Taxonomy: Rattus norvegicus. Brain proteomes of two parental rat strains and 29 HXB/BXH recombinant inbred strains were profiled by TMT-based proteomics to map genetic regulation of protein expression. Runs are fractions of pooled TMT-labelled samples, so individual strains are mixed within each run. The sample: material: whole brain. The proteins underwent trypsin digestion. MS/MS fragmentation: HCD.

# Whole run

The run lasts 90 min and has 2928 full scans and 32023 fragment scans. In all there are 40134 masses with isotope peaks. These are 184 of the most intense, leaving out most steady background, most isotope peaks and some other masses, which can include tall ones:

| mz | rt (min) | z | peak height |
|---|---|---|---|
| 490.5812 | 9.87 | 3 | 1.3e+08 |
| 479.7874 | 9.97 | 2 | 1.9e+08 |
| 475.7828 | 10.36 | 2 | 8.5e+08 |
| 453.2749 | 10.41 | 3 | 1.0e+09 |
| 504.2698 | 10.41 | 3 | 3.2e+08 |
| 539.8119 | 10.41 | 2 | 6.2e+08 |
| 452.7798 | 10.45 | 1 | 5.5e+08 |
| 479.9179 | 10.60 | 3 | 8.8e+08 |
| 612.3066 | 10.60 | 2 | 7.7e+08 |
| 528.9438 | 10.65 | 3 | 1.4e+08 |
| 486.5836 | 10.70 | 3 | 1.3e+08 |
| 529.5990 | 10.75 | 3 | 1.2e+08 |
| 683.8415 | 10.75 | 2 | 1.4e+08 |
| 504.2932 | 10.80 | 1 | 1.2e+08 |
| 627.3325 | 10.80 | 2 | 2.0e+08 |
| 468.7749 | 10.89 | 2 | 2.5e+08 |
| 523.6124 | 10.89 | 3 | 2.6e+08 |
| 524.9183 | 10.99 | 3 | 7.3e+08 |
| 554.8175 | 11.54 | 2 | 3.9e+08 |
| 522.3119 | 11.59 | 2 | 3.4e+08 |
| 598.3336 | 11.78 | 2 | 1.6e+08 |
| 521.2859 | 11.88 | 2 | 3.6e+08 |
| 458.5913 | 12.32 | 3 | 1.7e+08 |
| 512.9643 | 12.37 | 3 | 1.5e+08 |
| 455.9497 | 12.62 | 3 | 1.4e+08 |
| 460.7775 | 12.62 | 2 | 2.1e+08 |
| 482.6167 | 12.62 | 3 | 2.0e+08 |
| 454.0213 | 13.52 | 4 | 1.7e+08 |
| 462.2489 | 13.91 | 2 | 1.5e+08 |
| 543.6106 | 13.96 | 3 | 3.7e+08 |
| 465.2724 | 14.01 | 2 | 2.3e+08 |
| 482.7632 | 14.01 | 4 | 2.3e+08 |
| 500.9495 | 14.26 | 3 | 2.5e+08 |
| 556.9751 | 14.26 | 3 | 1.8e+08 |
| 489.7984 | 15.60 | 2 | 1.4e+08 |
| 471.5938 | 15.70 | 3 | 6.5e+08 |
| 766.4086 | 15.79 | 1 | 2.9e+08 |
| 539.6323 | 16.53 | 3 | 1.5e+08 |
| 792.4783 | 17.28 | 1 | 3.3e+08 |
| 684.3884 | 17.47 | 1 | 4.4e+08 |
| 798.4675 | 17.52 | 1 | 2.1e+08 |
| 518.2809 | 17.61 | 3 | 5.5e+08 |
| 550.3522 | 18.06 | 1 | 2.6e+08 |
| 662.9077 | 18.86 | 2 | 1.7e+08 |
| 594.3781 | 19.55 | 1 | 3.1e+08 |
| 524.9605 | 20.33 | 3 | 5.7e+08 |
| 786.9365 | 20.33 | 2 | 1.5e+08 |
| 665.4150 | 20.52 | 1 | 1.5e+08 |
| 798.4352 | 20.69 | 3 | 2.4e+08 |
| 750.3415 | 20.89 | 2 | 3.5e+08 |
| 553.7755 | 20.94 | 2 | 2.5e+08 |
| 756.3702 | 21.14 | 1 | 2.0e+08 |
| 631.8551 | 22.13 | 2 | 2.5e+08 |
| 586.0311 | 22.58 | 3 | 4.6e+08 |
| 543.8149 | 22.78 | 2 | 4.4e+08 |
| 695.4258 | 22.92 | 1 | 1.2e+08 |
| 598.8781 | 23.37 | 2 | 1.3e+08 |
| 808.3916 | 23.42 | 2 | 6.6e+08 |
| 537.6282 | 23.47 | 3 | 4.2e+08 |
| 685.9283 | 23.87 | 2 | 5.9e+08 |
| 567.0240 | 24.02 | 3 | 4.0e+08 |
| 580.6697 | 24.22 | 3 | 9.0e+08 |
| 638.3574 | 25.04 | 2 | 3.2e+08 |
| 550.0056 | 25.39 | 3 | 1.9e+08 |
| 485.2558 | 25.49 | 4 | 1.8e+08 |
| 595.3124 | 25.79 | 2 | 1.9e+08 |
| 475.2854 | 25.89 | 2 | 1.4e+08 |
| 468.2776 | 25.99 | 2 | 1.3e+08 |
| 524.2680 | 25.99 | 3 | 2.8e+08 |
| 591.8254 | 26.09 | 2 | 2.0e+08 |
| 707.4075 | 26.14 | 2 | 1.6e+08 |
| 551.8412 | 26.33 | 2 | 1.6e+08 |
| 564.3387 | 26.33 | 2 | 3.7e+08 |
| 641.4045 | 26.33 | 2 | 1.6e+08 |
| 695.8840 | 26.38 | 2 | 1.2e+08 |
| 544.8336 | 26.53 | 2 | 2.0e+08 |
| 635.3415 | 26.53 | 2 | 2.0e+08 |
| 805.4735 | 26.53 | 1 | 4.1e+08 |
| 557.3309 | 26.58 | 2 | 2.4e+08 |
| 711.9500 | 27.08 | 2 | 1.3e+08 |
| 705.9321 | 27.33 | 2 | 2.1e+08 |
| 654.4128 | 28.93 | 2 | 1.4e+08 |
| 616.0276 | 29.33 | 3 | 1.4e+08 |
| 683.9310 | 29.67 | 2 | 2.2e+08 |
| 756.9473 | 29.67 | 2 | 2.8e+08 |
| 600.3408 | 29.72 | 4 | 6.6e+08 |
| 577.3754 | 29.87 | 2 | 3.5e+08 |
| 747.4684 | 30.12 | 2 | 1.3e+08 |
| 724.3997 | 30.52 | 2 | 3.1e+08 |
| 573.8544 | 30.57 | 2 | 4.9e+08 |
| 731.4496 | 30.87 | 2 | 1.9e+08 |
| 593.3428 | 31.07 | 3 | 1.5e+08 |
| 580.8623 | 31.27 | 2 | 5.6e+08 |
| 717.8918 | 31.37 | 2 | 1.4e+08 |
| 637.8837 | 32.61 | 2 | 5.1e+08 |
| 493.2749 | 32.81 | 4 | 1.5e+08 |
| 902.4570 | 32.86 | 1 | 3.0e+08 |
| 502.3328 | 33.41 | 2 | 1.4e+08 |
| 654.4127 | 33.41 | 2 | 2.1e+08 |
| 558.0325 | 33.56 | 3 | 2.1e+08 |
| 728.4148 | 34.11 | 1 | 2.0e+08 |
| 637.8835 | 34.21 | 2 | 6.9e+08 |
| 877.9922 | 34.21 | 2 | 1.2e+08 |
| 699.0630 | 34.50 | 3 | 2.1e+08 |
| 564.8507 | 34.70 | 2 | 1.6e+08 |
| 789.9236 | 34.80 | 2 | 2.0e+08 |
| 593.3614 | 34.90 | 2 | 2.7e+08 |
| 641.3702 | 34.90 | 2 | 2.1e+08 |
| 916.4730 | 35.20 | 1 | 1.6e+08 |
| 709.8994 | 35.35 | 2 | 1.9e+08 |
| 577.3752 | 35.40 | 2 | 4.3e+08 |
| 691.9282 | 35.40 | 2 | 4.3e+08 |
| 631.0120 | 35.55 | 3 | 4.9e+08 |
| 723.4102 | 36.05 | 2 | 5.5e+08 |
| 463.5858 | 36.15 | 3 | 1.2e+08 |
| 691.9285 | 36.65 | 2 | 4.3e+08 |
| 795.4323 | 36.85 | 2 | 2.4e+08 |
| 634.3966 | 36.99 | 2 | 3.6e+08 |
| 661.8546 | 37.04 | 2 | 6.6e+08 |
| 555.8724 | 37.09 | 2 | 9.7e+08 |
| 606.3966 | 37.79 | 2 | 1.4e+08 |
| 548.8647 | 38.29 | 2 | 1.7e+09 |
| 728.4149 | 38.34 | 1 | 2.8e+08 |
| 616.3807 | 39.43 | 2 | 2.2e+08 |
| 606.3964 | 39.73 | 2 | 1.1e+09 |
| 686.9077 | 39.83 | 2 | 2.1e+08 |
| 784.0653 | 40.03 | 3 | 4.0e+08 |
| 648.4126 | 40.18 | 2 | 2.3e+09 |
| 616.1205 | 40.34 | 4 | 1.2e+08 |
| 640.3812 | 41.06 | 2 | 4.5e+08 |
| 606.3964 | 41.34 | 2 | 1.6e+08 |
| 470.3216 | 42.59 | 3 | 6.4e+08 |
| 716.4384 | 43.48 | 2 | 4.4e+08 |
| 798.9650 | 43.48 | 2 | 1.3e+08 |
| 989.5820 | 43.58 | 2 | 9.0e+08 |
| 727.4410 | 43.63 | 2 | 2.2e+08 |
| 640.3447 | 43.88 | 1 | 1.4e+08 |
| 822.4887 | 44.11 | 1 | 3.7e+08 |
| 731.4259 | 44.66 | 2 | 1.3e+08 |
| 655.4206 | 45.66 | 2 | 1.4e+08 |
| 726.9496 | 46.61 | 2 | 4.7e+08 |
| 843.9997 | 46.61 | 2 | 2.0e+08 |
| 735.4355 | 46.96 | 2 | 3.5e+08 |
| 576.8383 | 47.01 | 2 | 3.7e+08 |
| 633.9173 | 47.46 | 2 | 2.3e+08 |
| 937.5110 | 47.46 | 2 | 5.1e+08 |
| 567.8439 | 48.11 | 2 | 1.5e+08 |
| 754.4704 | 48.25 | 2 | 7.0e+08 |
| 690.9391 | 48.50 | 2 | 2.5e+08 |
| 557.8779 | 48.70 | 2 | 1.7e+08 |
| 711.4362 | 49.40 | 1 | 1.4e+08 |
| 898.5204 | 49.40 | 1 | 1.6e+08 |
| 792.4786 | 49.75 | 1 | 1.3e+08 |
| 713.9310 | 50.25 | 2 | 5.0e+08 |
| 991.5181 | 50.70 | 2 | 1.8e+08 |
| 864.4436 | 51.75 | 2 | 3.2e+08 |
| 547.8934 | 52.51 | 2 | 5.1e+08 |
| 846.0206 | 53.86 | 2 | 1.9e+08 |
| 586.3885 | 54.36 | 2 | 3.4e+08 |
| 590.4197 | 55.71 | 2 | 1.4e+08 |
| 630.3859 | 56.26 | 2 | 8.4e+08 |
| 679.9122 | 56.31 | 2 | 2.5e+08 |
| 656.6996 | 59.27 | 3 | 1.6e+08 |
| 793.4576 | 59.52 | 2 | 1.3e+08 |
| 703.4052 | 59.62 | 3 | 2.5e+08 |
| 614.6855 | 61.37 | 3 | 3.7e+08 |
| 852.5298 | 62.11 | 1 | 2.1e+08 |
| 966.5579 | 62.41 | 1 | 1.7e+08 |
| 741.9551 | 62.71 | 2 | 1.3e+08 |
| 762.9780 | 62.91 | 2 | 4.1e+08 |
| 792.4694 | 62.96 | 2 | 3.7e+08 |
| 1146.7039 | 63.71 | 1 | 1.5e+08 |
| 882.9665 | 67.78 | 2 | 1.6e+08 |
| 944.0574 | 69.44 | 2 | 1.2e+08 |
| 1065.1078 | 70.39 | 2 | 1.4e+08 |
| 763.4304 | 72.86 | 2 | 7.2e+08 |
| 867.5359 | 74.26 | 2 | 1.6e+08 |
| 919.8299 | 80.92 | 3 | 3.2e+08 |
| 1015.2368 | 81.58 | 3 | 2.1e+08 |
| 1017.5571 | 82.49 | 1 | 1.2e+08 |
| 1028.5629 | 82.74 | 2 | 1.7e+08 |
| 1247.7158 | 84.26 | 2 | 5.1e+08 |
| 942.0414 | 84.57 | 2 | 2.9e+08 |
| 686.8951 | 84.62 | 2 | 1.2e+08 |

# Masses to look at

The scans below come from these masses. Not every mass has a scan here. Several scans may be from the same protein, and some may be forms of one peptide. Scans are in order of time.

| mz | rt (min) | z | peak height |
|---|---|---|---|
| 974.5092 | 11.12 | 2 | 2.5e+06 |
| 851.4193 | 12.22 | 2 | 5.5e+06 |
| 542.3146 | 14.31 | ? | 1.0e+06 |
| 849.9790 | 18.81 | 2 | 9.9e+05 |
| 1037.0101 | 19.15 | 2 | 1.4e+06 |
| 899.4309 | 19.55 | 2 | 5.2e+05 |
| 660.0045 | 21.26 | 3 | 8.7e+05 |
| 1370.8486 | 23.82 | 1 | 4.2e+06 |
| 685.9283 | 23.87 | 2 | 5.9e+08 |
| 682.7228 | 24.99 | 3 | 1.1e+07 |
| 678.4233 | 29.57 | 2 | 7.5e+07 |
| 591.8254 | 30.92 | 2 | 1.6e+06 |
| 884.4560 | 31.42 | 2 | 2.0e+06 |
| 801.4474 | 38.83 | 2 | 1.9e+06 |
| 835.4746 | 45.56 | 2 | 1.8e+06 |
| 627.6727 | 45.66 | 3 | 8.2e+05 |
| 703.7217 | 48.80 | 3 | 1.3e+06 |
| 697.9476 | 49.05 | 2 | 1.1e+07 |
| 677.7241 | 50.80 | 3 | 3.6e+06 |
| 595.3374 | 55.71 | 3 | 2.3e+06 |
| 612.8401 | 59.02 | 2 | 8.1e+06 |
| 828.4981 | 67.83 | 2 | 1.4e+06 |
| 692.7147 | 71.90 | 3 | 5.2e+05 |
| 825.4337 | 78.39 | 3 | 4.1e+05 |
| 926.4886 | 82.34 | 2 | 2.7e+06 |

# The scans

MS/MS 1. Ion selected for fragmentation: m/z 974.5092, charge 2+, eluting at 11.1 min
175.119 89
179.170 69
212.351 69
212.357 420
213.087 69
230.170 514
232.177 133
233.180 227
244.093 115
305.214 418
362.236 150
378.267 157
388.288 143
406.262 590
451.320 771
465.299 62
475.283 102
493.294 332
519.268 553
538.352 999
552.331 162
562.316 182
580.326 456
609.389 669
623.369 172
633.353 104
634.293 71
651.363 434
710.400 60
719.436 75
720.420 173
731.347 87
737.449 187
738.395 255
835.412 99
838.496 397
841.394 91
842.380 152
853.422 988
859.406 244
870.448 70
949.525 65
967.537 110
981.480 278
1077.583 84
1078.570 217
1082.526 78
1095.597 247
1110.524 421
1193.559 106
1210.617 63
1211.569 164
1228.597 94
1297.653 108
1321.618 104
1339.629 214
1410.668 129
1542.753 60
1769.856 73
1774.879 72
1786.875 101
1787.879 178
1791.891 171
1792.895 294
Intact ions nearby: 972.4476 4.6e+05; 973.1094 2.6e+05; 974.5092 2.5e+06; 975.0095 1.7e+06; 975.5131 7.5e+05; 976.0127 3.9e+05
Best hit: [TMTpro]-TSSASDQETQASK[TMTpro] (99%)
Fragment assignments: y1+ = 451.320; y2+ = 538.352; y3+ = 609.389; y4+ = 737.449; y5+ = 838.496; y6+ = 967.537; y7+ = 1095.597; y8+ = 1210.617; y9+ = 1297.653; y12+ = 1542.753; b1+ = 406.262; b2+ = 493.294; b3+ = 580.326; b4+ = 651.363; b5+ = 738.395; b6+ = 853.422; b7+ = 981.480; b8+ = 1110.524; b9+ = 1211.569; b10+ = 1339.629; b11+ = 1410.668; y4-H2O+ = 719.436; y4-NH3+ = 720.420; y6-H2O+ = 949.525; y7-H2O+ = 1077.583; y7-NH3+ = 1078.570; b2-H2O+ = 475.283; b3-H2O+ = 562.316; b4-H2O+ = 633.353; b6-H2O+ = 835.412; b9-H2O+ = 1193.559; b10-H2O+ = 1321.618; a1+ = 378.267; a2+ = 465.299; a3+ = 552.331; a4+ = 623.369; a5+ = 710.400; a8+ = 1082.526; internal-DQ = 244.093; tag ion = 305.214

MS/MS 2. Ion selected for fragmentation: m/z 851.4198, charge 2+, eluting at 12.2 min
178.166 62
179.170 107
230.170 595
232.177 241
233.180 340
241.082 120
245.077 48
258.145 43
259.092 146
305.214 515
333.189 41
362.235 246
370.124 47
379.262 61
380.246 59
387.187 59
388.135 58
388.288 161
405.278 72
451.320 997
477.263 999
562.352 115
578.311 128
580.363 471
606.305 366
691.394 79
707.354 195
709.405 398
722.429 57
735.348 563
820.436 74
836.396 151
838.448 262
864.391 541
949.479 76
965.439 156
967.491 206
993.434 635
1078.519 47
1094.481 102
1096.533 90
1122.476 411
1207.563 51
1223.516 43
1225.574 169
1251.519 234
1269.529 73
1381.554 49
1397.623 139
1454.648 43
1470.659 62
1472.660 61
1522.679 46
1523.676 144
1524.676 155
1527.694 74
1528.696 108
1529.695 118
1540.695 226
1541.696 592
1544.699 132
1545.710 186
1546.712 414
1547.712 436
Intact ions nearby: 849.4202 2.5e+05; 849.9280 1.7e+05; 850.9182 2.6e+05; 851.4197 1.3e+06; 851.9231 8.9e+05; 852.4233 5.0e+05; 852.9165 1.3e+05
Best hit: [TMTpro]-GDEEEEEEK[TMTpro] (99%)
Fragment assignments: y1+ = 451.320; y2+ = 580.363; y3+ = 709.405; y4+ = 838.448; y5+ = 967.491; y6+ = 1096.533; y7+ = 1225.574; b1+ = 362.235; b2+ = 477.263; b3+ = 606.305; b4+ = 735.348; b5+ = 864.391; b6+ = 993.434; b7+ = 1122.476; b8+ = 1251.519; y2-H2O+ = 562.352; y3-H2O+ = 691.394; y4-H2O+ = 820.436; y5-H2O+ = 949.479; y6-H2O+ = 1078.519; y7-H2O+ = 1207.563; a3+ = 578.311; a4+ = 707.354; a5+ = 836.396; a6+ = 965.439; a7+ = 1094.481; a8+ = 1223.516; internal-EE-H2O = 241.082; internal-DE = 245.077; internal-EE = 259.092; internal-EEE-H2O = 370.124; internal-EEE = 388.135; tag ion = 305.214

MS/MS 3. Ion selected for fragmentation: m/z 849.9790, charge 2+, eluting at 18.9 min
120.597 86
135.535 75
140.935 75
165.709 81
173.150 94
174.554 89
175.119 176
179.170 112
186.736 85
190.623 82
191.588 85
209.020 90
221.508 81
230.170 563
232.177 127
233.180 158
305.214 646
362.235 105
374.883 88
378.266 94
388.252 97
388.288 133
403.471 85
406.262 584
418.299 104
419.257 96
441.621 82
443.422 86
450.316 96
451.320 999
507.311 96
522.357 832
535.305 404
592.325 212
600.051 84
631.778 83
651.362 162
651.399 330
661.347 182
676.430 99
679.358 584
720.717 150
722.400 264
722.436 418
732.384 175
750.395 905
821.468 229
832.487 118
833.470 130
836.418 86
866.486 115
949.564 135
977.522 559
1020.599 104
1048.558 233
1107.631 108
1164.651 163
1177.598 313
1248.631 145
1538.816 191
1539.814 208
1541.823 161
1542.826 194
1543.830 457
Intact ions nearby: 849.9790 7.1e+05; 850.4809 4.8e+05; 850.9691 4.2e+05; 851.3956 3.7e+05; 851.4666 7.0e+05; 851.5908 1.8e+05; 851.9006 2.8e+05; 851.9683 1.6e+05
Best hit: [TMTpro]-TEGSAVQAEAK[TMTpro] (99%)
Fragment assignments: y1+ = 451.320; y2+ = 522.357; y3+ = 651.399; y4+ = 722.436; y6+ = 949.564; y7+ = 1020.599; y8+ = 1107.631; y9+ = 1164.651; b1+ = 406.262; b2+ = 535.305; b3+ = 592.325; b4+ = 679.358; b5+ = 750.395; b7+ = 977.522; b8+ = 1048.558; b9+ = 1177.598; b10+ = 1248.631; y5-H2O+ = 832.487; y5-NH3+ = 833.470; b4-H2O+ = 661.347; b5-H2O+ = 732.384; a1+ = 378.266; a2+ = 507.311; a4+ = 651.362; a5+ = 722.400; tag ion = 305.214

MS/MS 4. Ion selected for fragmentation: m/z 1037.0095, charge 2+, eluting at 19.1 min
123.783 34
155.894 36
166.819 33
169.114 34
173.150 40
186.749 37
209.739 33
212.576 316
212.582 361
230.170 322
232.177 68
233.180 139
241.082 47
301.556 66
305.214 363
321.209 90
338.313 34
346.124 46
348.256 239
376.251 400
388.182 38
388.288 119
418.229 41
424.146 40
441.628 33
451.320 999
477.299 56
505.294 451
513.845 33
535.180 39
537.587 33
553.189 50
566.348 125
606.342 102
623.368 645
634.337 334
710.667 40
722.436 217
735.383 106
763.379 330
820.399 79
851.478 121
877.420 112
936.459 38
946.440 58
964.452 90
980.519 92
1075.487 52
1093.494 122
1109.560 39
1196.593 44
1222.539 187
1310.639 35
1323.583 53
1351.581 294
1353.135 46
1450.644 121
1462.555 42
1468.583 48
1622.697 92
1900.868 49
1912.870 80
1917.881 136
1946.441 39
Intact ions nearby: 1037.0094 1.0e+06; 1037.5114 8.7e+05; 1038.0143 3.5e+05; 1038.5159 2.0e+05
Best hit: [TMTpro]-AEEEGGSEEEVGDK[TMTpro] (99%)
Fragment assignments: y1+ = 451.320; y2+ = 566.348; y3+ = 623.368; y4+ = 722.436; y5+ = 851.478; y6+ = 980.519; y7+ = 1109.560; y8+ = 1196.593; y10+ = 1310.639; b1+ = 376.251; b2+ = 505.294; b3+ = 634.337; b4+ = 763.379; b5+ = 820.399; b6+ = 877.420; b7+ = 964.452; b8+ = 1093.494; b9+ = 1222.539; b10+ = 1351.581; b11+ = 1450.644; b13+ = 1622.697; b7-H2O+ = 946.440; b8-H2O+ = 1075.487; a1+ = 348.256; a2+ = 477.299; a3+ = 606.342; a4+ = 735.383; a7+ = 936.459; a10+ = 1323.583; internal-SEE = 346.124; tag ion = 305.214

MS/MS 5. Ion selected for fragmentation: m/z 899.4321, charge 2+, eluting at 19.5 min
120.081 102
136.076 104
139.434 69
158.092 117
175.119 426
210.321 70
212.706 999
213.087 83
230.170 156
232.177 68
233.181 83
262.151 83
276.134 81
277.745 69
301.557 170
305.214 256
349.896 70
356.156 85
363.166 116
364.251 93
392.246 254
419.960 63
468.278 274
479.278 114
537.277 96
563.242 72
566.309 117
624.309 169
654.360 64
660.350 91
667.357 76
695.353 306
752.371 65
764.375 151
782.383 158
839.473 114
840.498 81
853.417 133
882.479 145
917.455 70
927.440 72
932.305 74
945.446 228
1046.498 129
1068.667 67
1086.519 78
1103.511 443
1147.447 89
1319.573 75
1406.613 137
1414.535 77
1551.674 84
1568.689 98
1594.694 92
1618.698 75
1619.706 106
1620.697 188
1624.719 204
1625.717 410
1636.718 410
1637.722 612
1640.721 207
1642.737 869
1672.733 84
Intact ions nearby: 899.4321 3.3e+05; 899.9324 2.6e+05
Best hit: [TMTpro]-SSSESYTQSFQSR (99%)
Fragment assignments: y1+ = 175.119; y2+ = 262.151; y4+ = 537.277; y5+ = 624.309; y6+ = 752.371; y7+ = 853.417; y9+ = 1103.511; y11+ = 1319.573; y12+ = 1406.613; b1+ = 392.246; b2+ = 479.278; b3+ = 566.309; b4+ = 695.353; b5+ = 782.383; b6+ = 945.446; b7+ = 1046.498; y1-NH3+ = 158.092; b5-H2O+ = 764.375; b6-H2O+ = 927.440; a1+ = 364.251; a4+ = 667.357; a6+ = 917.455; internal-QSF = 363.166; F immonium = 120.081; Y immonium = 136.076; tag ion = 305.214

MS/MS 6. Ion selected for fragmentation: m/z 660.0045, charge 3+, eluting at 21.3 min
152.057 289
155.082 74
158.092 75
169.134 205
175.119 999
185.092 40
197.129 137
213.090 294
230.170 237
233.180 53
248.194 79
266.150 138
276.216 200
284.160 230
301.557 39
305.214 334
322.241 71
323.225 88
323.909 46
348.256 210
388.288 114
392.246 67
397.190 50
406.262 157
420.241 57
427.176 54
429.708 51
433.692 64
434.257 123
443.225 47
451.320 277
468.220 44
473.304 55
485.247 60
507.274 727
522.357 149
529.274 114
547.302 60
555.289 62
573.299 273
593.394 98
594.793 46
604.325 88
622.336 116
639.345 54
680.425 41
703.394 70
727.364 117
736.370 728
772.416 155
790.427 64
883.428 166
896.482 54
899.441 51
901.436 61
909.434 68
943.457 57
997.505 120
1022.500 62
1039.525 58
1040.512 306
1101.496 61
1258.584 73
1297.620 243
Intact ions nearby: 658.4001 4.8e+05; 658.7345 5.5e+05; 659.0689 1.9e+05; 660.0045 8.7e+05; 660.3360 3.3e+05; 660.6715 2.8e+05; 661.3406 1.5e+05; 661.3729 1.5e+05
Best hit: [TMTpro]-SDPVSMPGSSRPVSDR (98%)
Fragment assignments: y1+ = 175.119; y5+ = 573.299; y10++ = 529.274; y11++ = 594.793; y14++ = 736.370; b1+ = 392.246; b2+ = 507.274; b3+ = 604.325; b4+ = 703.394; b5+ = 790.427; y1-NH3+ = 158.092; y5-H2O+ = 555.289; y9-NH3+ = 943.457; y10-H2O+ = 1039.525; y10-NH3+ = 1040.512; y12-NH3+ = 1258.584; y14-H2O++ = 727.364; b5-H2O+ = 772.416; internal-PG = 155.082; internal-PV-CO = 169.134; internal-PV = 197.129; internal-PVS-H2O = 266.150; internal-PVS = 284.160; internal-PGSSR = 485.247; tag ion = 305.214

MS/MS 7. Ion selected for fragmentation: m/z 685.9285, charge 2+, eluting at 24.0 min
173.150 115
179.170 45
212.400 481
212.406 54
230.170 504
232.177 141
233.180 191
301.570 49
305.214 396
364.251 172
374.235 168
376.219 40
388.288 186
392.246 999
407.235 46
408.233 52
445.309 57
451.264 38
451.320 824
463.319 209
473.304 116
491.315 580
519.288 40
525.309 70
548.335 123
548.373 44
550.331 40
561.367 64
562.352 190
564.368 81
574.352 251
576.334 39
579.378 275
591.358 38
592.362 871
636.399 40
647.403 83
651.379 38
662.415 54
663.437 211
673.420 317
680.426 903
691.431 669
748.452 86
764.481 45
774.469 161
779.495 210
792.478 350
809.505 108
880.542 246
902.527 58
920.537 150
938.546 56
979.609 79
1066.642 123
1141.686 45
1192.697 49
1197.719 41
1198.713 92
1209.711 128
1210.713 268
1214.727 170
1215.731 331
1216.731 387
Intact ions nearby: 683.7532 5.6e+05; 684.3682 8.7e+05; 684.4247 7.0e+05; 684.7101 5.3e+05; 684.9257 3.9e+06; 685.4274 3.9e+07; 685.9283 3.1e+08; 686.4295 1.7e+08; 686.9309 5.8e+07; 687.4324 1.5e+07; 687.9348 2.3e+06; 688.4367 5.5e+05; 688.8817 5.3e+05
Best hit: [TMTpro]-SVTVTQK[TMTpro] (99%)
Fragment assignments: y1+ = 451.320; y2+ = 579.378; y3+ = 680.426; y4+ = 779.495; y5+ = 880.542; y6+ = 979.609; b1+ = 392.246; b2+ = 491.315; b3+ = 592.362; b4+ = 691.431; b5+ = 792.478; b6+ = 920.537; y2-H2O+ = 561.367; y2-NH3+ = 562.352; y3-H2O+ = 662.415; b2-H2O+ = 473.304; b3-H2O+ = 574.352; b4-H2O+ = 673.420; b5-H2O+ = 774.469; b6-H2O+ = 902.527; a1+ = 364.251; a2+ = 463.319; a3+ = 564.368; a4+ = 663.437; a5+ = 764.481; tag ion = 305.214

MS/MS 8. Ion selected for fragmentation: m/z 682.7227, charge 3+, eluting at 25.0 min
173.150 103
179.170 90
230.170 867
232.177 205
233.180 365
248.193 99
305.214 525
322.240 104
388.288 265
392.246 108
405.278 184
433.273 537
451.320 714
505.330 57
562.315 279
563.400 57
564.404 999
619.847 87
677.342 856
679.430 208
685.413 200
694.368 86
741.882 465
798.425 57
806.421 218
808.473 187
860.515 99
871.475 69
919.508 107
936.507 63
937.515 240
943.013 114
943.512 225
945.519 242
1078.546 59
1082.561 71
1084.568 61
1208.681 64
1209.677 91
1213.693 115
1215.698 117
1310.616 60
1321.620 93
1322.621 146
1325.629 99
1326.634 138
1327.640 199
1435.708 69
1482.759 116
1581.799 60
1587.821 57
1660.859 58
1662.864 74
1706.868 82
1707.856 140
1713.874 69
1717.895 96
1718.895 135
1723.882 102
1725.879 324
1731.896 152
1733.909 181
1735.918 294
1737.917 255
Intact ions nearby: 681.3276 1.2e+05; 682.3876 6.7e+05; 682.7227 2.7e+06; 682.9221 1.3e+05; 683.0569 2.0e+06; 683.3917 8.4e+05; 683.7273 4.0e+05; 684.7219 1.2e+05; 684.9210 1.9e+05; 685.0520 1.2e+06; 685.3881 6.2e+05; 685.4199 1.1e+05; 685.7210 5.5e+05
Best hit: [TMTpro]-QEDK[TMTpro]EEDLK[TMTpro] (99%)
Fragment assignments: y1+ = 451.320; y2+ = 564.404; y3+ = 679.430; y4+ = 808.473; y5+ = 937.515; y6++ = 685.413; b1+ = 433.273; b2+ = 562.315; b3+ = 677.342; b5++ = 619.847; b7+ = 1482.759; b7++ = 741.882; b8++ = 798.425; y5-H2O+ = 919.508; a1+ = 405.278; internal-EDK[TMTpro]E = 806.421; tag ion = 305.214

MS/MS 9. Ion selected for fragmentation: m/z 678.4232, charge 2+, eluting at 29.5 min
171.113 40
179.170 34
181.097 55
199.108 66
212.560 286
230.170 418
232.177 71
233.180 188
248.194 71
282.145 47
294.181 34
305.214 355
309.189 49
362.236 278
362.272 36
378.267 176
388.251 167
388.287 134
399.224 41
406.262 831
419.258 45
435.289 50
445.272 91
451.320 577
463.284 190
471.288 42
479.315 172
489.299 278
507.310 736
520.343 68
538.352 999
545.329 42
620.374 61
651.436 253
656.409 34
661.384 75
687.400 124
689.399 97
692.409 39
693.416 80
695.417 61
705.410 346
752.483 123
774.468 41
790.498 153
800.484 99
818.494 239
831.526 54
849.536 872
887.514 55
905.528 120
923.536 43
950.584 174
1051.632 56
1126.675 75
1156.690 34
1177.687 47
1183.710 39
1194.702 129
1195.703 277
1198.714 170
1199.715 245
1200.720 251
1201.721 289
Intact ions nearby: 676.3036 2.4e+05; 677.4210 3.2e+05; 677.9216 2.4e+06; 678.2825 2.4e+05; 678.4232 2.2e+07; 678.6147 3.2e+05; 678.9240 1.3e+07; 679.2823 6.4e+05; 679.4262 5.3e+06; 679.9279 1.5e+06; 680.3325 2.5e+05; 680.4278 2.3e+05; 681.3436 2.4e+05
Best hit: [TMTpro]-TTPTISK[TMTpro] (99%)
Fragment assignments: y1+ = 451.320; y2+ = 538.352; y3+ = 651.436; y4+ = 752.483; y5+ = 849.536; y6+ = 950.584; b1+ = 406.262; b2+ = 507.310; b4+ = 705.410; b5+ = 818.494; b6+ = 905.528; y2-H2O+ = 520.343; y5-H2O+ = 831.526; b2-H2O+ = 489.299; b4-H2O+ = 687.400; b5-H2O+ = 800.484; b6-H2O+ = 887.514; a1+ = 378.267; a2+ = 479.315; a5+ = 790.498; internal-TP-CO = 171.113; internal-TP-H2O = 181.097; internal-TP = 199.108; internal-PTIS = 399.224; tag ion = 305.214

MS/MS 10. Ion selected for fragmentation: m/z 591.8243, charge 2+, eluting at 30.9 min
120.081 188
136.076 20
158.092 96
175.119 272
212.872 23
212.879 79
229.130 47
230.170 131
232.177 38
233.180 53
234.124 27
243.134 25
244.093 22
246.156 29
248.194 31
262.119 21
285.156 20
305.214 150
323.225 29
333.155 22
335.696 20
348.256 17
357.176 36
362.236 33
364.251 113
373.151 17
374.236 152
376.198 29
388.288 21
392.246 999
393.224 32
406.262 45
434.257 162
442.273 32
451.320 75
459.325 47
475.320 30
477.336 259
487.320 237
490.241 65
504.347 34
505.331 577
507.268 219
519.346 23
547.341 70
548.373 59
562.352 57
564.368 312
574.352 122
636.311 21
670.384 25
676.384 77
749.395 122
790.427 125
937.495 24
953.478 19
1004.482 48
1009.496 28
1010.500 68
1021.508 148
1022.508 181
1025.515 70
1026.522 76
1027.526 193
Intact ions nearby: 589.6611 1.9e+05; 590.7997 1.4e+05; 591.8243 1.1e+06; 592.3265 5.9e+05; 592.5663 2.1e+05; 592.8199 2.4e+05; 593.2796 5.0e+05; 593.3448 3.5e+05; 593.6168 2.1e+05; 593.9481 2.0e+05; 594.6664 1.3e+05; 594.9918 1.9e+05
Best hit: [TMTpro]-EIENFAR (99%)
Fragment assignments: y1+ = 175.119; y2+ = 246.156; y3+ = 393.224; y4+ = 507.268; y5+ = 636.311; y6+ = 749.395; b1+ = 434.257; b2+ = 547.341; b3+ = 676.384; b4+ = 790.427; b5+ = 937.495; y1-NH3+ = 158.092; y2-NH3+ = 229.130; y3-NH3+ = 376.198; y4-NH3+ = 490.241; a1+ = 406.262; a2+ = 519.346; internal-NFA = 333.155; internal-IEN = 357.176; F immonium = 120.081; tag ion = 305.214

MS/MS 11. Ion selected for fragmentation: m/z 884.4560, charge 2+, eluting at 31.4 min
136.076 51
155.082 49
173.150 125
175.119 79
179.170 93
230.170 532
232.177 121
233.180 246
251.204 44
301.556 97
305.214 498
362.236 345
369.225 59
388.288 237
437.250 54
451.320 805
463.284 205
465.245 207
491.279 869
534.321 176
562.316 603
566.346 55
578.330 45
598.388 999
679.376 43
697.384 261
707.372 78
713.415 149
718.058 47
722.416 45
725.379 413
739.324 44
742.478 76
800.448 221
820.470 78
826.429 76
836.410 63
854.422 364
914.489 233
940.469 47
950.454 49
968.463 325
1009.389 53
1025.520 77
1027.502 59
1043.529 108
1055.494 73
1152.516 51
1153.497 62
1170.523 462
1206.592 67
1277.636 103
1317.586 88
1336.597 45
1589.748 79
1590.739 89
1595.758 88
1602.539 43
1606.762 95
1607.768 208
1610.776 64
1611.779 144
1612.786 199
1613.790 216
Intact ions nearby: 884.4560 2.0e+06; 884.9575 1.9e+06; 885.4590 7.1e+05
Best hit: [TMTpro]-GEAYENSDFK[TMTpro] (99%)
Fragment assignments: y1+ = 451.320; y2+ = 598.388; y3+ = 713.415; y4+ = 800.448; y5+ = 914.489; y6+ = 1043.529; y7+ = 1206.592; y8+ = 1277.636; b1+ = 362.236; b2+ = 491.279; b3+ = 562.316; b4+ = 725.379; b5+ = 854.422; b6+ = 968.463; b7+ = 1055.494; b8+ = 1170.523; b9+ = 1317.586; y6-H2O+ = 1025.520; b4-H2O+ = 707.372; b5-H2O+ = 836.410; b6-H2O+ = 950.454; b8-H2O+ = 1152.516; b8-NH3+ = 1153.497; a2+ = 463.284; a3+ = 534.321; a4+ = 697.384; a5+ = 826.429; a6+ = 940.469; a7+ = 1027.502; Y immonium = 136.076; tag ion = 305.214

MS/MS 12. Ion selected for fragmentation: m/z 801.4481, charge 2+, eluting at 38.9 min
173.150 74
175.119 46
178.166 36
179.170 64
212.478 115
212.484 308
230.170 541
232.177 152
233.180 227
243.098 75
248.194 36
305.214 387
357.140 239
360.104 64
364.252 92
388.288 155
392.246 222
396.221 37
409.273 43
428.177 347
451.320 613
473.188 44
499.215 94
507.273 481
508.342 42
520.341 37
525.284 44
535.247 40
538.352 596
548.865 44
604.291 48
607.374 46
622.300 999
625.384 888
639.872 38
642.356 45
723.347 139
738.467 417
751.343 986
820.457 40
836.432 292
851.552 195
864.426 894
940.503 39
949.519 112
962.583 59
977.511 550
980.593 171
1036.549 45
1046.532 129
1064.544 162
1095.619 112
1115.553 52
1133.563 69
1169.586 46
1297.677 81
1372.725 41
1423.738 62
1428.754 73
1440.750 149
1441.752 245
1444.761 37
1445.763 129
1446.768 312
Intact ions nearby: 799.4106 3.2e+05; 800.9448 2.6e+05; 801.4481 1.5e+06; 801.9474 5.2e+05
Best hit: [TMTpro]-SDDELLSSK[TMTpro] (99%)
Fragment assignments: y1+ = 451.320; y2+ = 538.352; y3+ = 625.384; y4+ = 738.467; y5+ = 851.552; y6+ = 980.593; y7+ = 1095.619; b1+ = 392.246; b2+ = 507.273; b3+ = 622.300; b4+ = 751.343; b5+ = 864.426; b6+ = 977.511; b7+ = 1064.544; y2-H2O+ = 520.341; y3-H2O+ = 607.374; y6-H2O+ = 962.583; b3-H2O+ = 604.291; b7-H2O+ = 1046.532; b8-H2O+ = 1133.563; a1+ = 364.252; a4+ = 723.347; a5+ = 836.432; a6+ = 949.519; a7+ = 1036.549; internal-DDE = 360.104; internal-DDEL = 473.188; tag ion = 305.214

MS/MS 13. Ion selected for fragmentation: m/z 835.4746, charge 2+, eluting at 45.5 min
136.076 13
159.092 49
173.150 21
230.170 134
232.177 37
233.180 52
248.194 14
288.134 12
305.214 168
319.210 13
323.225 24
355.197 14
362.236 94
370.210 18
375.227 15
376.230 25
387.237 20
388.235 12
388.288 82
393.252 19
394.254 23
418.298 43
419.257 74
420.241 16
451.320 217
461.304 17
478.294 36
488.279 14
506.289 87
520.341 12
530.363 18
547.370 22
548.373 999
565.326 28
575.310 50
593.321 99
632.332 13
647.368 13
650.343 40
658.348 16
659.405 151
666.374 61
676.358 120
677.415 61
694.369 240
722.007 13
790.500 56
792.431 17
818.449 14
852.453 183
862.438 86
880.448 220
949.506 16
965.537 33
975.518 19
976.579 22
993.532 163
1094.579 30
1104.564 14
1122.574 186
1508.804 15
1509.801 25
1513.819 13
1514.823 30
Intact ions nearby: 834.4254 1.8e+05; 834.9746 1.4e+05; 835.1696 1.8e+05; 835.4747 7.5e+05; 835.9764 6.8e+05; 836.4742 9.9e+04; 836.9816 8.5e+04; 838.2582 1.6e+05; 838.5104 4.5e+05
Best hit: [TMTpro]-GGSSTWLEPK[TMTpro] (99%)
Fragment assignments: y1+ = 451.320; y2+ = 548.373; y3+ = 677.415; y4+ = 790.500; y5+ = 976.579; b1+ = 362.236; b2+ = 419.257; b3+ = 506.289; b4+ = 593.321; b5+ = 694.369; b6+ = 880.448; b7+ = 993.532; b8+ = 1122.574; y2-H2O+ = 530.363; y3-H2O+ = 659.405; b3-H2O+ = 488.279; b4-H2O+ = 575.310; b5-H2O+ = 676.358; b6-H2O+ = 862.438; b7-H2O+ = 975.518; b8-H2O+ = 1104.564; a3+ = 478.294; a4+ = 565.326; a5+ = 666.374; a6+ = 852.453; a7+ = 965.537; a8+ = 1094.579; internal-TW = 288.134; W immonium = 159.092; tag ion = 305.214

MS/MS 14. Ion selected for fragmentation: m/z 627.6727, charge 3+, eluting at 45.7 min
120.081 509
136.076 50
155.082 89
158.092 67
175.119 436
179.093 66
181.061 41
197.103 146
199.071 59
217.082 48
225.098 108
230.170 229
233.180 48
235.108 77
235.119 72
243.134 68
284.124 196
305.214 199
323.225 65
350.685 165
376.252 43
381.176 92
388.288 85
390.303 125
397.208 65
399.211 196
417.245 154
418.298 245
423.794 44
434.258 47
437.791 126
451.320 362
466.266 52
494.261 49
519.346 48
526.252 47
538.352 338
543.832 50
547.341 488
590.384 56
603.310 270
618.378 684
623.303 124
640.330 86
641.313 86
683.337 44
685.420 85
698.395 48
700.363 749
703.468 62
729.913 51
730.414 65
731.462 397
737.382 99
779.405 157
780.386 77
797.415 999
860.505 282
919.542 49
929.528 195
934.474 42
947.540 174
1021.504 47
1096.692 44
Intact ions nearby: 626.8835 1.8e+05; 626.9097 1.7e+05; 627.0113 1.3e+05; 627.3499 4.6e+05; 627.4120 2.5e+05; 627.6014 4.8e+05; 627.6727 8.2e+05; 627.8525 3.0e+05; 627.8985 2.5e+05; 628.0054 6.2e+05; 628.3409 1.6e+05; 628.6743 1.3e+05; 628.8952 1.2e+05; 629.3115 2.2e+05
Best hit: [TMTpro]-LEALESHPPGELER (99%)
Fragment assignments: y1+ = 175.119; y3+ = 417.245; y5+ = 603.310; y6+ = 700.363; y6++ = 350.685; y7+ = 797.415; y7++ = 399.211; y8+ = 934.474; y9+ = 1021.504; b1+ = 418.298; b2+ = 547.341; b3+ = 618.378; b4+ = 731.462; b5+ = 860.505; b6+ = 947.540; y1-NH3+ = 158.092; y6-NH3+ = 683.337; y7-H2O+ = 779.405; y7-NH3+ = 780.386; b6-H2O+ = 929.528; a1+ = 390.303; a2+ = 519.346; a3+ = 590.384; a4+ = 703.468; a6+ = 919.542; internal-PG = 155.082; internal-SH-CO = 197.103; internal-ES-H2O = 199.071; internal-ES = 217.082; internal-SH = 225.098; internal-HP = 235.119; internal-LE = 243.134; internal-PGE = 284.124; internal-PPGE = 381.176; internal-PGEL = 397.208; internal-PPGEL = 494.261; internal-PGELE = 526.252; internal-PPGELE = 623.303; tag ion = 305.214

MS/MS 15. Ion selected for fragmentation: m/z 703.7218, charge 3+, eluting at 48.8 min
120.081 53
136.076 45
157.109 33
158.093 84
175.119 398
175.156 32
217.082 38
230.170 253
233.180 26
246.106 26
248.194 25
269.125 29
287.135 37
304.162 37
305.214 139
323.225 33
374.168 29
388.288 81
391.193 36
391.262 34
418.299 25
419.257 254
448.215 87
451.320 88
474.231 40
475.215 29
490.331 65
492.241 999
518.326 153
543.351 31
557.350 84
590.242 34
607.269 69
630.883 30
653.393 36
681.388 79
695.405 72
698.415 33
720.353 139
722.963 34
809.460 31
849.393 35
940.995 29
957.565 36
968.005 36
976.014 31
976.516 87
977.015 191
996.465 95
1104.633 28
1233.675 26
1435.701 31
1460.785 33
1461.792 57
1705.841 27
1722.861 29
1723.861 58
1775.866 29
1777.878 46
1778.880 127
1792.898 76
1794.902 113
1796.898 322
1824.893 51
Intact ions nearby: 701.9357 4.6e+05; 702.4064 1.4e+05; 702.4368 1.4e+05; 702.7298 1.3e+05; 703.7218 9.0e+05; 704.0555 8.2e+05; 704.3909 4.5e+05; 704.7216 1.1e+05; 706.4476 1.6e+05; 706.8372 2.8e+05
Best hit: [TMTpro]-NVYK[TMTpro]FELDTSER (99%)
Fragment assignments: y1+ = 175.119; y2+ = 304.162; y3+ = 391.193; y4+ = 492.241; y5+ = 607.269; y6+ = 720.353; y7+ = 849.393; y8+ = 996.465; b1+ = 419.257; b2+ = 518.326; b3+ = 681.388; b4++ = 557.350; b5++ = 630.883; b6++ = 695.405; b8++ = 809.460; y1-H2O+ = 157.109; y1-NH3+ = 158.093; y2-NH3+ = 287.135; y3-NH3+ = 374.168; y4-H2O+ = 474.231; y4-NH3+ = 475.215; y5-NH3+ = 590.242; a1+ = 391.262; a2+ = 490.331; a3+ = 653.393; internal-DT = 217.082; F immonium = 120.081; Y immonium = 136.076; tag ion = 305.214

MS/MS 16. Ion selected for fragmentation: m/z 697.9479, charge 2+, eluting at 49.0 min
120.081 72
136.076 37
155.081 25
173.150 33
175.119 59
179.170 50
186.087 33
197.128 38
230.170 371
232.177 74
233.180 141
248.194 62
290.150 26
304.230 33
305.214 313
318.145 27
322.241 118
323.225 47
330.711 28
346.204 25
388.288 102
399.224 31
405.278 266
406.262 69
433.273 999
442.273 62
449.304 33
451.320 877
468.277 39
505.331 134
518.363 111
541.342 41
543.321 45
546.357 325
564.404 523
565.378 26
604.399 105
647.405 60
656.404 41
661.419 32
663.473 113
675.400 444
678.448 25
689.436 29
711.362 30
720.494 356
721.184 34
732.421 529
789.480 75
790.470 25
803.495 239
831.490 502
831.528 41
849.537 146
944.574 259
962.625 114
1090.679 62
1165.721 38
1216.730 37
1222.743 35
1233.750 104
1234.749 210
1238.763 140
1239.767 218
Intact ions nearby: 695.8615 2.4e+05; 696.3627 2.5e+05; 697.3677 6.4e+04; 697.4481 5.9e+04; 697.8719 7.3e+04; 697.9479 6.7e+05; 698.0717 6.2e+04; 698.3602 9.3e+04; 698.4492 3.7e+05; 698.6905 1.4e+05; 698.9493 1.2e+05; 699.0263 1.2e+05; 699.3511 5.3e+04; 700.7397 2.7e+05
Best hit: [TMTpro]-QLEGVLK[TMTpro] (99%)
Fragment assignments: y1+ = 451.320; y2+ = 564.404; y3+ = 663.473; y4+ = 720.494; y5+ = 849.537; y6+ = 962.625; b1+ = 433.273; b2+ = 546.357; b3+ = 675.400; b4+ = 732.421; b5+ = 831.490; b6+ = 944.574; y5-H2O+ = 831.528; a1+ = 405.278; a2+ = 518.363; a3+ = 647.405; a5+ = 803.495; precursor-NH3++ = 689.436; internal-LEGV = 399.224; tag ion = 305.214

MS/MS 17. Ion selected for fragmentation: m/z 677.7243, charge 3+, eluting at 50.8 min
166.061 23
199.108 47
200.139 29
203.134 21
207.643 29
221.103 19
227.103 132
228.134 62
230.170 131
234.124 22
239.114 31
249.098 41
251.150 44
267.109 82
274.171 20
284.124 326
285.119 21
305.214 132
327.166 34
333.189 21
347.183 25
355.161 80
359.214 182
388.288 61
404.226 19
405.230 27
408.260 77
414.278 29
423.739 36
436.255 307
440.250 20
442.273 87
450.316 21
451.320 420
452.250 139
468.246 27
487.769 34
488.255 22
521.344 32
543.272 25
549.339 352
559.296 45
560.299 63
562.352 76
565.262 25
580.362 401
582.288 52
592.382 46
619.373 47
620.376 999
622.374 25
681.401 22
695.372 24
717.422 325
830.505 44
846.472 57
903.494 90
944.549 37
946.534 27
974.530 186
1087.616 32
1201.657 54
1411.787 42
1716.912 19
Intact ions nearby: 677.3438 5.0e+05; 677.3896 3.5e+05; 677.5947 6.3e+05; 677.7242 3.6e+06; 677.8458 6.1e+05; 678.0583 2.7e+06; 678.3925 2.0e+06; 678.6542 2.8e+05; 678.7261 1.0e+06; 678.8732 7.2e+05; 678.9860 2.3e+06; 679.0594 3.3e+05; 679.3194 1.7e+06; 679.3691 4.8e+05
Best hit: [TMTpro]-MLAPEGALNIHEK[TMTpro] (99%)
Fragment assignments: y1+ = 451.320; y2+ = 580.362; y3++ = 359.214; y4+ = 830.505; y5+ = 944.549; y10+ = 1411.787; b1+ = 436.255; b2+ = 549.339; b3+ = 620.376; b4+ = 717.422; b5+ = 846.472; b6+ = 903.494; b7+ = 974.530; b8+ = 1087.616; b9+ = 1201.657; y2-H2O+ = 562.352; a1+ = 408.260; a2+ = 521.344; a3+ = 592.382; a7+ = 946.534; internal-PE-CO = 199.108; internal-LN-CO = 200.139; internal-PE = 227.103; internal-LN = 228.134; internal-HE-CO = 239.114; internal-HE-H2O = 249.098; internal-IH = 251.150; internal-HE = 267.109; internal-PEG = 284.124; internal-APEG = 355.161; internal-PEGAL = 468.246; internal-PEGALN = 582.288; tag ion = 305.214

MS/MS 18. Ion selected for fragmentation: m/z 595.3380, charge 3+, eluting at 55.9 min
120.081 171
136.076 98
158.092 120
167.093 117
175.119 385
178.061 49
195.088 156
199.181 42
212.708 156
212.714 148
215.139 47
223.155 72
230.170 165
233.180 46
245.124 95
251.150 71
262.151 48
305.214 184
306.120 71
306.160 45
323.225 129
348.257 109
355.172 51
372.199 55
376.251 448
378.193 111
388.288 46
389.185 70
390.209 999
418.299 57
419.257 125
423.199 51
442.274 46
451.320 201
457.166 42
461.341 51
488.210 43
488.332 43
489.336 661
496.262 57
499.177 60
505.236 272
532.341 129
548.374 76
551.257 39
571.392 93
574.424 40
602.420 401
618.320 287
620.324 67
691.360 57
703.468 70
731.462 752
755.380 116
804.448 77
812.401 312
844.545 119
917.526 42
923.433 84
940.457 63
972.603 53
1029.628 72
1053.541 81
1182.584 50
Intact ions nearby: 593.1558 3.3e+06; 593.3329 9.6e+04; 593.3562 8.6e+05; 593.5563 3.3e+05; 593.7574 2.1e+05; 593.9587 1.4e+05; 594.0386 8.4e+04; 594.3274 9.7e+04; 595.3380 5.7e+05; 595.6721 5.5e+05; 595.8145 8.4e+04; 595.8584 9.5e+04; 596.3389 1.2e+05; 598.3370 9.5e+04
Best hit: [TMTpro]-ALLELQGHLDGASR (99%)
Fragment assignments: y1+ = 175.119; y2+ = 262.151; y4+ = 390.209; y5+ = 505.236; y6+ = 618.320; y7+ = 755.380; y7++ = 378.193; y8+ = 812.401; y9+ = 940.457; y10+ = 1053.541; y11+ = 1182.584; b1+ = 376.251; b2+ = 489.336; b3+ = 602.420; b4+ = 731.462; b5+ = 844.545; b6+ = 972.603; b7+ = 1029.628; y1-NH3+ = 158.092; y2-NH3+ = 245.124; y4-H2O+ = 372.199; y5-NH3+ = 488.210; y9-NH3+ = 923.433; a1+ = 348.257; a2+ = 461.341; a3+ = 574.424; a4+ = 703.468; internal-GH-CO = 167.093; internal-GH = 195.088; internal-HL-CO = 223.155; internal-HL = 251.150; internal-GHLD = 423.199; tag ion = 305.214

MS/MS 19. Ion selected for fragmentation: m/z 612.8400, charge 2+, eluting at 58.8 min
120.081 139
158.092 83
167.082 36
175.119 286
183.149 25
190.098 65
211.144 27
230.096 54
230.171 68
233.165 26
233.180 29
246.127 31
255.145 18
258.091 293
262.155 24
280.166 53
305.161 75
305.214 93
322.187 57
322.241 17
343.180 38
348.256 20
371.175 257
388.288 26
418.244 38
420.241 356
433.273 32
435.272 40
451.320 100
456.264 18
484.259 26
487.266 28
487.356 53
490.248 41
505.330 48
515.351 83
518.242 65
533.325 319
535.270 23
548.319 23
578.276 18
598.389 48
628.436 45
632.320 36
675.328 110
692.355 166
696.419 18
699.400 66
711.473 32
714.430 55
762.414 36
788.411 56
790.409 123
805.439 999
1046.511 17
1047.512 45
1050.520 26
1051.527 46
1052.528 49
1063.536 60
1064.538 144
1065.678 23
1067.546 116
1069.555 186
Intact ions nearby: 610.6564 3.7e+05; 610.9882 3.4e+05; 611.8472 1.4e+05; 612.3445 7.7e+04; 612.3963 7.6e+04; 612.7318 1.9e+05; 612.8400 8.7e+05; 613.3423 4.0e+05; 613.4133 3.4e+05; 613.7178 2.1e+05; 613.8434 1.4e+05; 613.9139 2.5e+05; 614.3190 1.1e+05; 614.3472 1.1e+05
Best hit: [TMTpro]-DIPC[Carbamidomethyl]IFR (98%)
Fragment assignments: y1+ = 175.119; y2+ = 322.187; y3+ = 435.272; y5+ = 692.355; y6+ = 805.439; b1+ = 420.241; b2+ = 533.325; b4+ = 790.409; y1-NH3+ = 158.092; y2-NH3+ = 305.161; y3-NH3+ = 418.244; y4-NH3+ = 578.276; y5-NH3+ = 675.328; y6-NH3+ = 788.411; a2+ = 505.330; a4+ = 762.414; internal-IP-CO = 183.149; internal-IP = 211.144; internal-PC[Carbamidomethyl]-CO = 230.096; internal-PC[Carbamidomethyl] = 258.091; internal-IPC[Carbamidomethyl] = 371.175; internal-IPC[Carbamidomethyl]I = 484.259; internal-PC[Carbamidomethyl]IF = 518.242; F immonium = 120.081; tag ion = 305.214

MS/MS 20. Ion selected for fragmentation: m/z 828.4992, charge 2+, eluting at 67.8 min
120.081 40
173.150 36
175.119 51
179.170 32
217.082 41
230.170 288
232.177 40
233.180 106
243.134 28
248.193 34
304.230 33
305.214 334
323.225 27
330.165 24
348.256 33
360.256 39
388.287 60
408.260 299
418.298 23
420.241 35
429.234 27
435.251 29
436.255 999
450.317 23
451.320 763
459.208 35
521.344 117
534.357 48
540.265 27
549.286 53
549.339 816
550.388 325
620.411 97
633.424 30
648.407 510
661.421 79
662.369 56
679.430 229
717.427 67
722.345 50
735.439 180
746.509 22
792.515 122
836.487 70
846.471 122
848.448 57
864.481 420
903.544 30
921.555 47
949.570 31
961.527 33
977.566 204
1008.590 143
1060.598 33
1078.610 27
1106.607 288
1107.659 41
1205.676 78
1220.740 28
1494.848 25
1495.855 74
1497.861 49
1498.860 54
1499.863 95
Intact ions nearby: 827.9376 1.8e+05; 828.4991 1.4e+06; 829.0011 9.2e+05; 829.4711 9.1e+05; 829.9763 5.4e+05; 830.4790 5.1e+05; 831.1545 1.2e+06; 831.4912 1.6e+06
Best hit: [TMTpro]-MLVSEIEVK[TMTpro] (99%)
Fragment assignments: y1+ = 451.320; y2+ = 550.388; y3+ = 679.430; y4+ = 792.515; y5+ = 921.555; y6+ = 1008.590; y7+ = 1107.659; y8+ = 1220.740; b1+ = 436.255; b2+ = 549.339; b3+ = 648.407; b4+ = 735.439; b5+ = 864.481; b6+ = 977.566; b7+ = 1106.607; b8+ = 1205.676; y3-H2O+ = 661.421; y5-H2O+ = 903.544; b4-H2O+ = 717.427; b5-H2O+ = 846.471; a1+ = 408.260; a2+ = 521.344; a3+ = 620.411; a5+ = 836.487; a6+ = 949.570; a7+ = 1078.610; internal-SE = 217.082; internal-EI = 243.134; internal-SEI = 330.165; internal-LVSE = 429.234; internal-SEIE = 459.208; tag ion = 305.214

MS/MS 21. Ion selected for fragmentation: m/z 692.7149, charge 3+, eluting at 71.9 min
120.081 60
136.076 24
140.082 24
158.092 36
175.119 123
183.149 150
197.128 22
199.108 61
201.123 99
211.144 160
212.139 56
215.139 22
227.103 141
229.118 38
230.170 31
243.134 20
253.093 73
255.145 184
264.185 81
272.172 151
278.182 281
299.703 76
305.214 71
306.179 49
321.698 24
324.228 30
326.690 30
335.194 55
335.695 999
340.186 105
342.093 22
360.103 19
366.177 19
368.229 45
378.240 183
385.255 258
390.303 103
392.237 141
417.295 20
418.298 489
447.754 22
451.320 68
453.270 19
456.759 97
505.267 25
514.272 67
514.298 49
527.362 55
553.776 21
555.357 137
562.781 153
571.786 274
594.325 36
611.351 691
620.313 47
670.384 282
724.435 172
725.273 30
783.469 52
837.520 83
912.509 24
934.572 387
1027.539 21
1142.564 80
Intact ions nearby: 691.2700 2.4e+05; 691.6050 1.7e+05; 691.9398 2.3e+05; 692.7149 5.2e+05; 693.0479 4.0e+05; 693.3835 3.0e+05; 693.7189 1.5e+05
Best hit: [TMTpro]-LHDIEDDPLLPEIPR (99%)
Fragment assignments: y1+ = 175.119; y2+ = 272.172; y3+ = 385.255; y4+ = 514.298; y5+ = 611.351; y5++ = 306.179; y6+ = 724.435; y7+ = 837.520; y8+ = 934.572; b1+ = 418.298; b2+ = 555.357; b2++ = 278.182; b3+ = 670.384; b3++ = 335.695; b4+ = 783.469; b4++ = 392.237; b5+ = 912.509; b5++ = 456.759; b6+ = 1027.539; b6++ = 514.272; b7+ = 1142.564; b7++ = 571.786; b8++ = 620.313; y1-NH3+ = 158.092; y2-NH3+ = 255.145; y3-NH3+ = 368.229; y5-NH3+ = 594.325; b3-H2O++ = 326.690; b5-H2O++ = 447.754; b6-H2O++ = 505.267; b7-H2O++ = 562.781; a1+ = 390.303; a2+ = 527.362; internal-PL-CO = 183.149; internal-PE-CO = 199.108; internal-DI-CO = 201.123; internal-PL = 211.144; internal-IE-CO = 215.139; internal-PE = 227.103; internal-DI = 229.118; internal-IE = 243.134; internal-HD = 253.093; internal-PLL = 324.228; internal-LPE = 340.186; internal-EDD-H2O = 342.093; internal-EDD = 360.103; internal-HDI = 366.177; internal-LLPE = 453.270; tag ion = 305.214

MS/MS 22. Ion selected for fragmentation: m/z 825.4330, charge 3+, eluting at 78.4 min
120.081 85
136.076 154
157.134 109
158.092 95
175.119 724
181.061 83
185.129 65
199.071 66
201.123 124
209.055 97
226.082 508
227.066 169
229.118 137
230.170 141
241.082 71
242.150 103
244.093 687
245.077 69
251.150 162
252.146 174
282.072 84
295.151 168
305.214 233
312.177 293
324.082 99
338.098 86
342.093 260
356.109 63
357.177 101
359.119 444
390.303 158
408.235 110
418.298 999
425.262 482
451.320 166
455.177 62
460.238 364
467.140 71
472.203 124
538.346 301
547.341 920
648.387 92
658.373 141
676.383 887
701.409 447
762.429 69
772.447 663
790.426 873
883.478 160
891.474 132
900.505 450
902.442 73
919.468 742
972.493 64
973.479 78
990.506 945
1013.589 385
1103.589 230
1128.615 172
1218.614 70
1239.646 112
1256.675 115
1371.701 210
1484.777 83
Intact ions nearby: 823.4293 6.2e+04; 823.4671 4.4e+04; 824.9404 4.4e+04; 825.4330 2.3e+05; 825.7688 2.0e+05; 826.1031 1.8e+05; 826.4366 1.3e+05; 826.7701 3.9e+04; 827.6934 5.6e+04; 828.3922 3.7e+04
Best hit: [TMTpro]-LEENEAIDQDLQAYILHR (99%)
Fragment assignments: y1+ = 175.119; y2+ = 312.177; y3+ = 425.262; y4+ = 538.346; y5+ = 701.409; y6+ = 772.447; y7+ = 900.505; y8+ = 1013.589; y9+ = 1128.615; y10+ = 1256.675; y11+ = 1371.701; y12+ = 1484.777; b1+ = 418.298; b2+ = 547.341; b3+ = 676.383; b4+ = 790.426; b5+ = 919.468; b6+ = 990.506; b7+ = 1103.589; b8+ = 1218.614; y1-NH3+ = 158.092; y2-NH3+ = 295.151; y3-NH3+ = 408.235; y7-NH3+ = 883.478; y10-NH3+ = 1239.646; b3-H2O+ = 658.373; b5-NH3+ = 902.442; b6-H2O+ = 972.493; b6-NH3+ = 973.479; a1+ = 390.303; a3+ = 648.387; a4+ = 762.429; a5+ = 891.474; internal-AI-CO = 157.134; internal-AI = 185.129; internal-ID-CO = 201.123; internal-EN-H2O = 226.082; internal-ID = 229.118; internal-LQ = 242.150; internal-EN = 244.093; internal-LH = 251.150; internal-IDQ = 357.177; internal-DQD = 359.119; internal-IDQD = 472.203; Y immonium = 136.076; tag ion = 305.214

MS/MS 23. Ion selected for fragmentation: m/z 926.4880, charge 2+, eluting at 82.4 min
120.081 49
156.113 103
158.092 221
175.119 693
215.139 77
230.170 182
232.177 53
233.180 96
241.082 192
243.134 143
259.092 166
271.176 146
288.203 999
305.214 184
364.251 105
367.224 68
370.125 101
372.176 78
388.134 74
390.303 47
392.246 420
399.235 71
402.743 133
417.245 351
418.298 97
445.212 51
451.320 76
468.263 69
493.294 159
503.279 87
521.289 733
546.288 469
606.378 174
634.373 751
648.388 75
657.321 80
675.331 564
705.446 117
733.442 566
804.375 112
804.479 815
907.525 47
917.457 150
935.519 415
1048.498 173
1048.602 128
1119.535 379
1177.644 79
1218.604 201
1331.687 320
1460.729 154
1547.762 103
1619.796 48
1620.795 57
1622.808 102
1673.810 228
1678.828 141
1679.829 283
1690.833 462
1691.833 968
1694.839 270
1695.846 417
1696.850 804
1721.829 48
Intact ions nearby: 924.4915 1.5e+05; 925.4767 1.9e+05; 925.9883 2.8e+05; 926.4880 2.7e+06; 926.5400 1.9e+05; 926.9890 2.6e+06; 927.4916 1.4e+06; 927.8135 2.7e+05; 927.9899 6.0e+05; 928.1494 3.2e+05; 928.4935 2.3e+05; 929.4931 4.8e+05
Best hit: [TMTpro]-SELVAMLEEEELR (99%)
Fragment assignments: y1+ = 175.119; y2+ = 288.203; y3+ = 417.245; y4+ = 546.288; y5+ = 675.331; y6+ = 804.375; y7+ = 917.457; y8+ = 1048.498; y9+ = 1119.535; y10+ = 1218.604; y11+ = 1331.687; y12+ = 1460.729; b1+ = 392.246; b2+ = 521.289; b3+ = 634.373; b4+ = 733.442; b5+ = 804.479; b6+ = 935.519; b7+ = 1048.602; b8+ = 1177.644; y1-NH3+ = 158.092; y2-NH3+ = 271.176; y3-H2O+ = 399.235; y5-H2O+ = 657.321; b2-H2O+ = 503.279; a1+ = 364.251; a2+ = 493.294; a3+ = 606.378; a4+ = 705.446; a6+ = 907.525; internal-EL-CO = 215.139; internal-EE-H2O = 241.082; internal-EL = 243.134; internal-EE = 259.092; internal-EEE-H2O = 370.125; internal-LEE = 372.176; internal-EEE = 388.134; internal-AMLE = 445.212; tag ion = 305.214

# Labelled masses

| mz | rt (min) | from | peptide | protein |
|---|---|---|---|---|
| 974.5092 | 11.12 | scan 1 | [TMTpro]-TSSASDQETQASK[TMTpro] | Cdc42bpb |
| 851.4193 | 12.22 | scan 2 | [TMTpro]-GDEEEEEEK[TMTpro] | Canx |
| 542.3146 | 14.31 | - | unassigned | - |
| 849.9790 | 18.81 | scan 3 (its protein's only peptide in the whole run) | [TMTpro]-TEGSAVQAEAK[TMTpro] | Agap2 (rests on one peptide) |
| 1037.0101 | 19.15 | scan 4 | [TMTpro]-AEEEGGSEEEVGDK[TMTpro] | Nefm |
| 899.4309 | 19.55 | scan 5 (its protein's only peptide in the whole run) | [TMTpro]-SSSESYTQSFQSR | Pi4k2a (rests on one peptide) |
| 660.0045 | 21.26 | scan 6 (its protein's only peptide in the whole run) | [TMTpro]-SDPVSMPGSSRPVSDR | Bcas3 (rests on one peptide) |
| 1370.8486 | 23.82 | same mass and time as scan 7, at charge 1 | [TMTpro]-SVTVTQK[TMTpro] | Nefm |
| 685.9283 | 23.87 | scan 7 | [TMTpro]-SVTVTQK[TMTpro] | Nefm |
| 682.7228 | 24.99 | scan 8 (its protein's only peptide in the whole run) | [TMTpro]-QEDK[TMTpro]EEDLK[TMTpro] | Eif2b3 (rests on one peptide) |
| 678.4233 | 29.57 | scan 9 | [TMTpro]-TTPTISK[TMTpro] | Map4 |
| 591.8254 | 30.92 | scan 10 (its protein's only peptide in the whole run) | [TMTpro]-EIENFAR | Gpx7 (rests on one peptide) |
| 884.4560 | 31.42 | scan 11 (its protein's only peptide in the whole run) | [TMTpro]-GEAYENSDFK[TMTpro] | Gprasp1 (rests on one peptide) |
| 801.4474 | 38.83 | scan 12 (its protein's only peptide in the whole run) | [TMTpro]-SDDELLSSK[TMTpro] | Nav1 (rests on one peptide) |
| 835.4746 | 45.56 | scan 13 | [TMTpro]-GGSSTWLEPK[TMTpro] | Rab11fip5 |
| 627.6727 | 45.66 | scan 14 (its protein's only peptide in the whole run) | [TMTpro]-LEALESHPPGELER | Ralgdsl2 (rests on one peptide) |
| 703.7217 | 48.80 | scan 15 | [TMTpro]-NVYK[TMTpro]FELDTSER | Rpn2 |
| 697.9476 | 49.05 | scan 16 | [TMTpro]-QLEGVLK[TMTpro] | Dst |
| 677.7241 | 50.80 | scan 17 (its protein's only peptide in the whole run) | [TMTpro]-MLAPEGALNIHEK[TMTpro] | Pitpna (rests on one peptide) |
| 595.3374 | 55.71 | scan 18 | [TMTpro]-ALLELQGHLDGASR | Rab11fip5 |
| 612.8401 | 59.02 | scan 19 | [TMTpro]-DIPC[Carbamidomethyl]IFR | Cdc42bpb (or a close relative) |
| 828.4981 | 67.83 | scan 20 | [TMTpro]-MLVSEIEVK[TMTpro] | Dst |
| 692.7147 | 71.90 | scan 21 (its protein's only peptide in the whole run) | [TMTpro]-LHDIEDDPLLPEIPR | Pla2g4e (rests on one peptide) |
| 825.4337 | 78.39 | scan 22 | [TMTpro]-LEENEAIDQDLQAYILHR | Tanc2 |
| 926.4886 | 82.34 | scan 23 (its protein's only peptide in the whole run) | [TMTpro]-SELVAMLEEEELR | Arl1 (rests on one peptide) |

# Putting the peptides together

- Scans 1 and 19: 2 peptides of Serine/threonine-protein kinase MRCK beta (Cdc42bpb, Q7TT49). These scans cover residues 968-980 and 1172-1178 of its 1713 residues. 1 of the peptides could also come from a close relative.
- Scans 4 and 7: 2 peptides of Neurofilament medium polypeptide (Nefm, P12839). These scans cover residues 707-720 and 806-812 of its 846 residues.
- Scans 13 and 18: 2 peptides of Rab11 family-interacting protein 5 (Rab11fip5, A0A0G2K1W1). These scans cover residues 320-333 and 696-705 of its 1317 residues.
- Scans 16 and 20: 2 peptides of Dystonin (Dst, A0A8I5ZQD4). These scans cover residues 1513-1521 and 4912-4918 of its 7701 residues.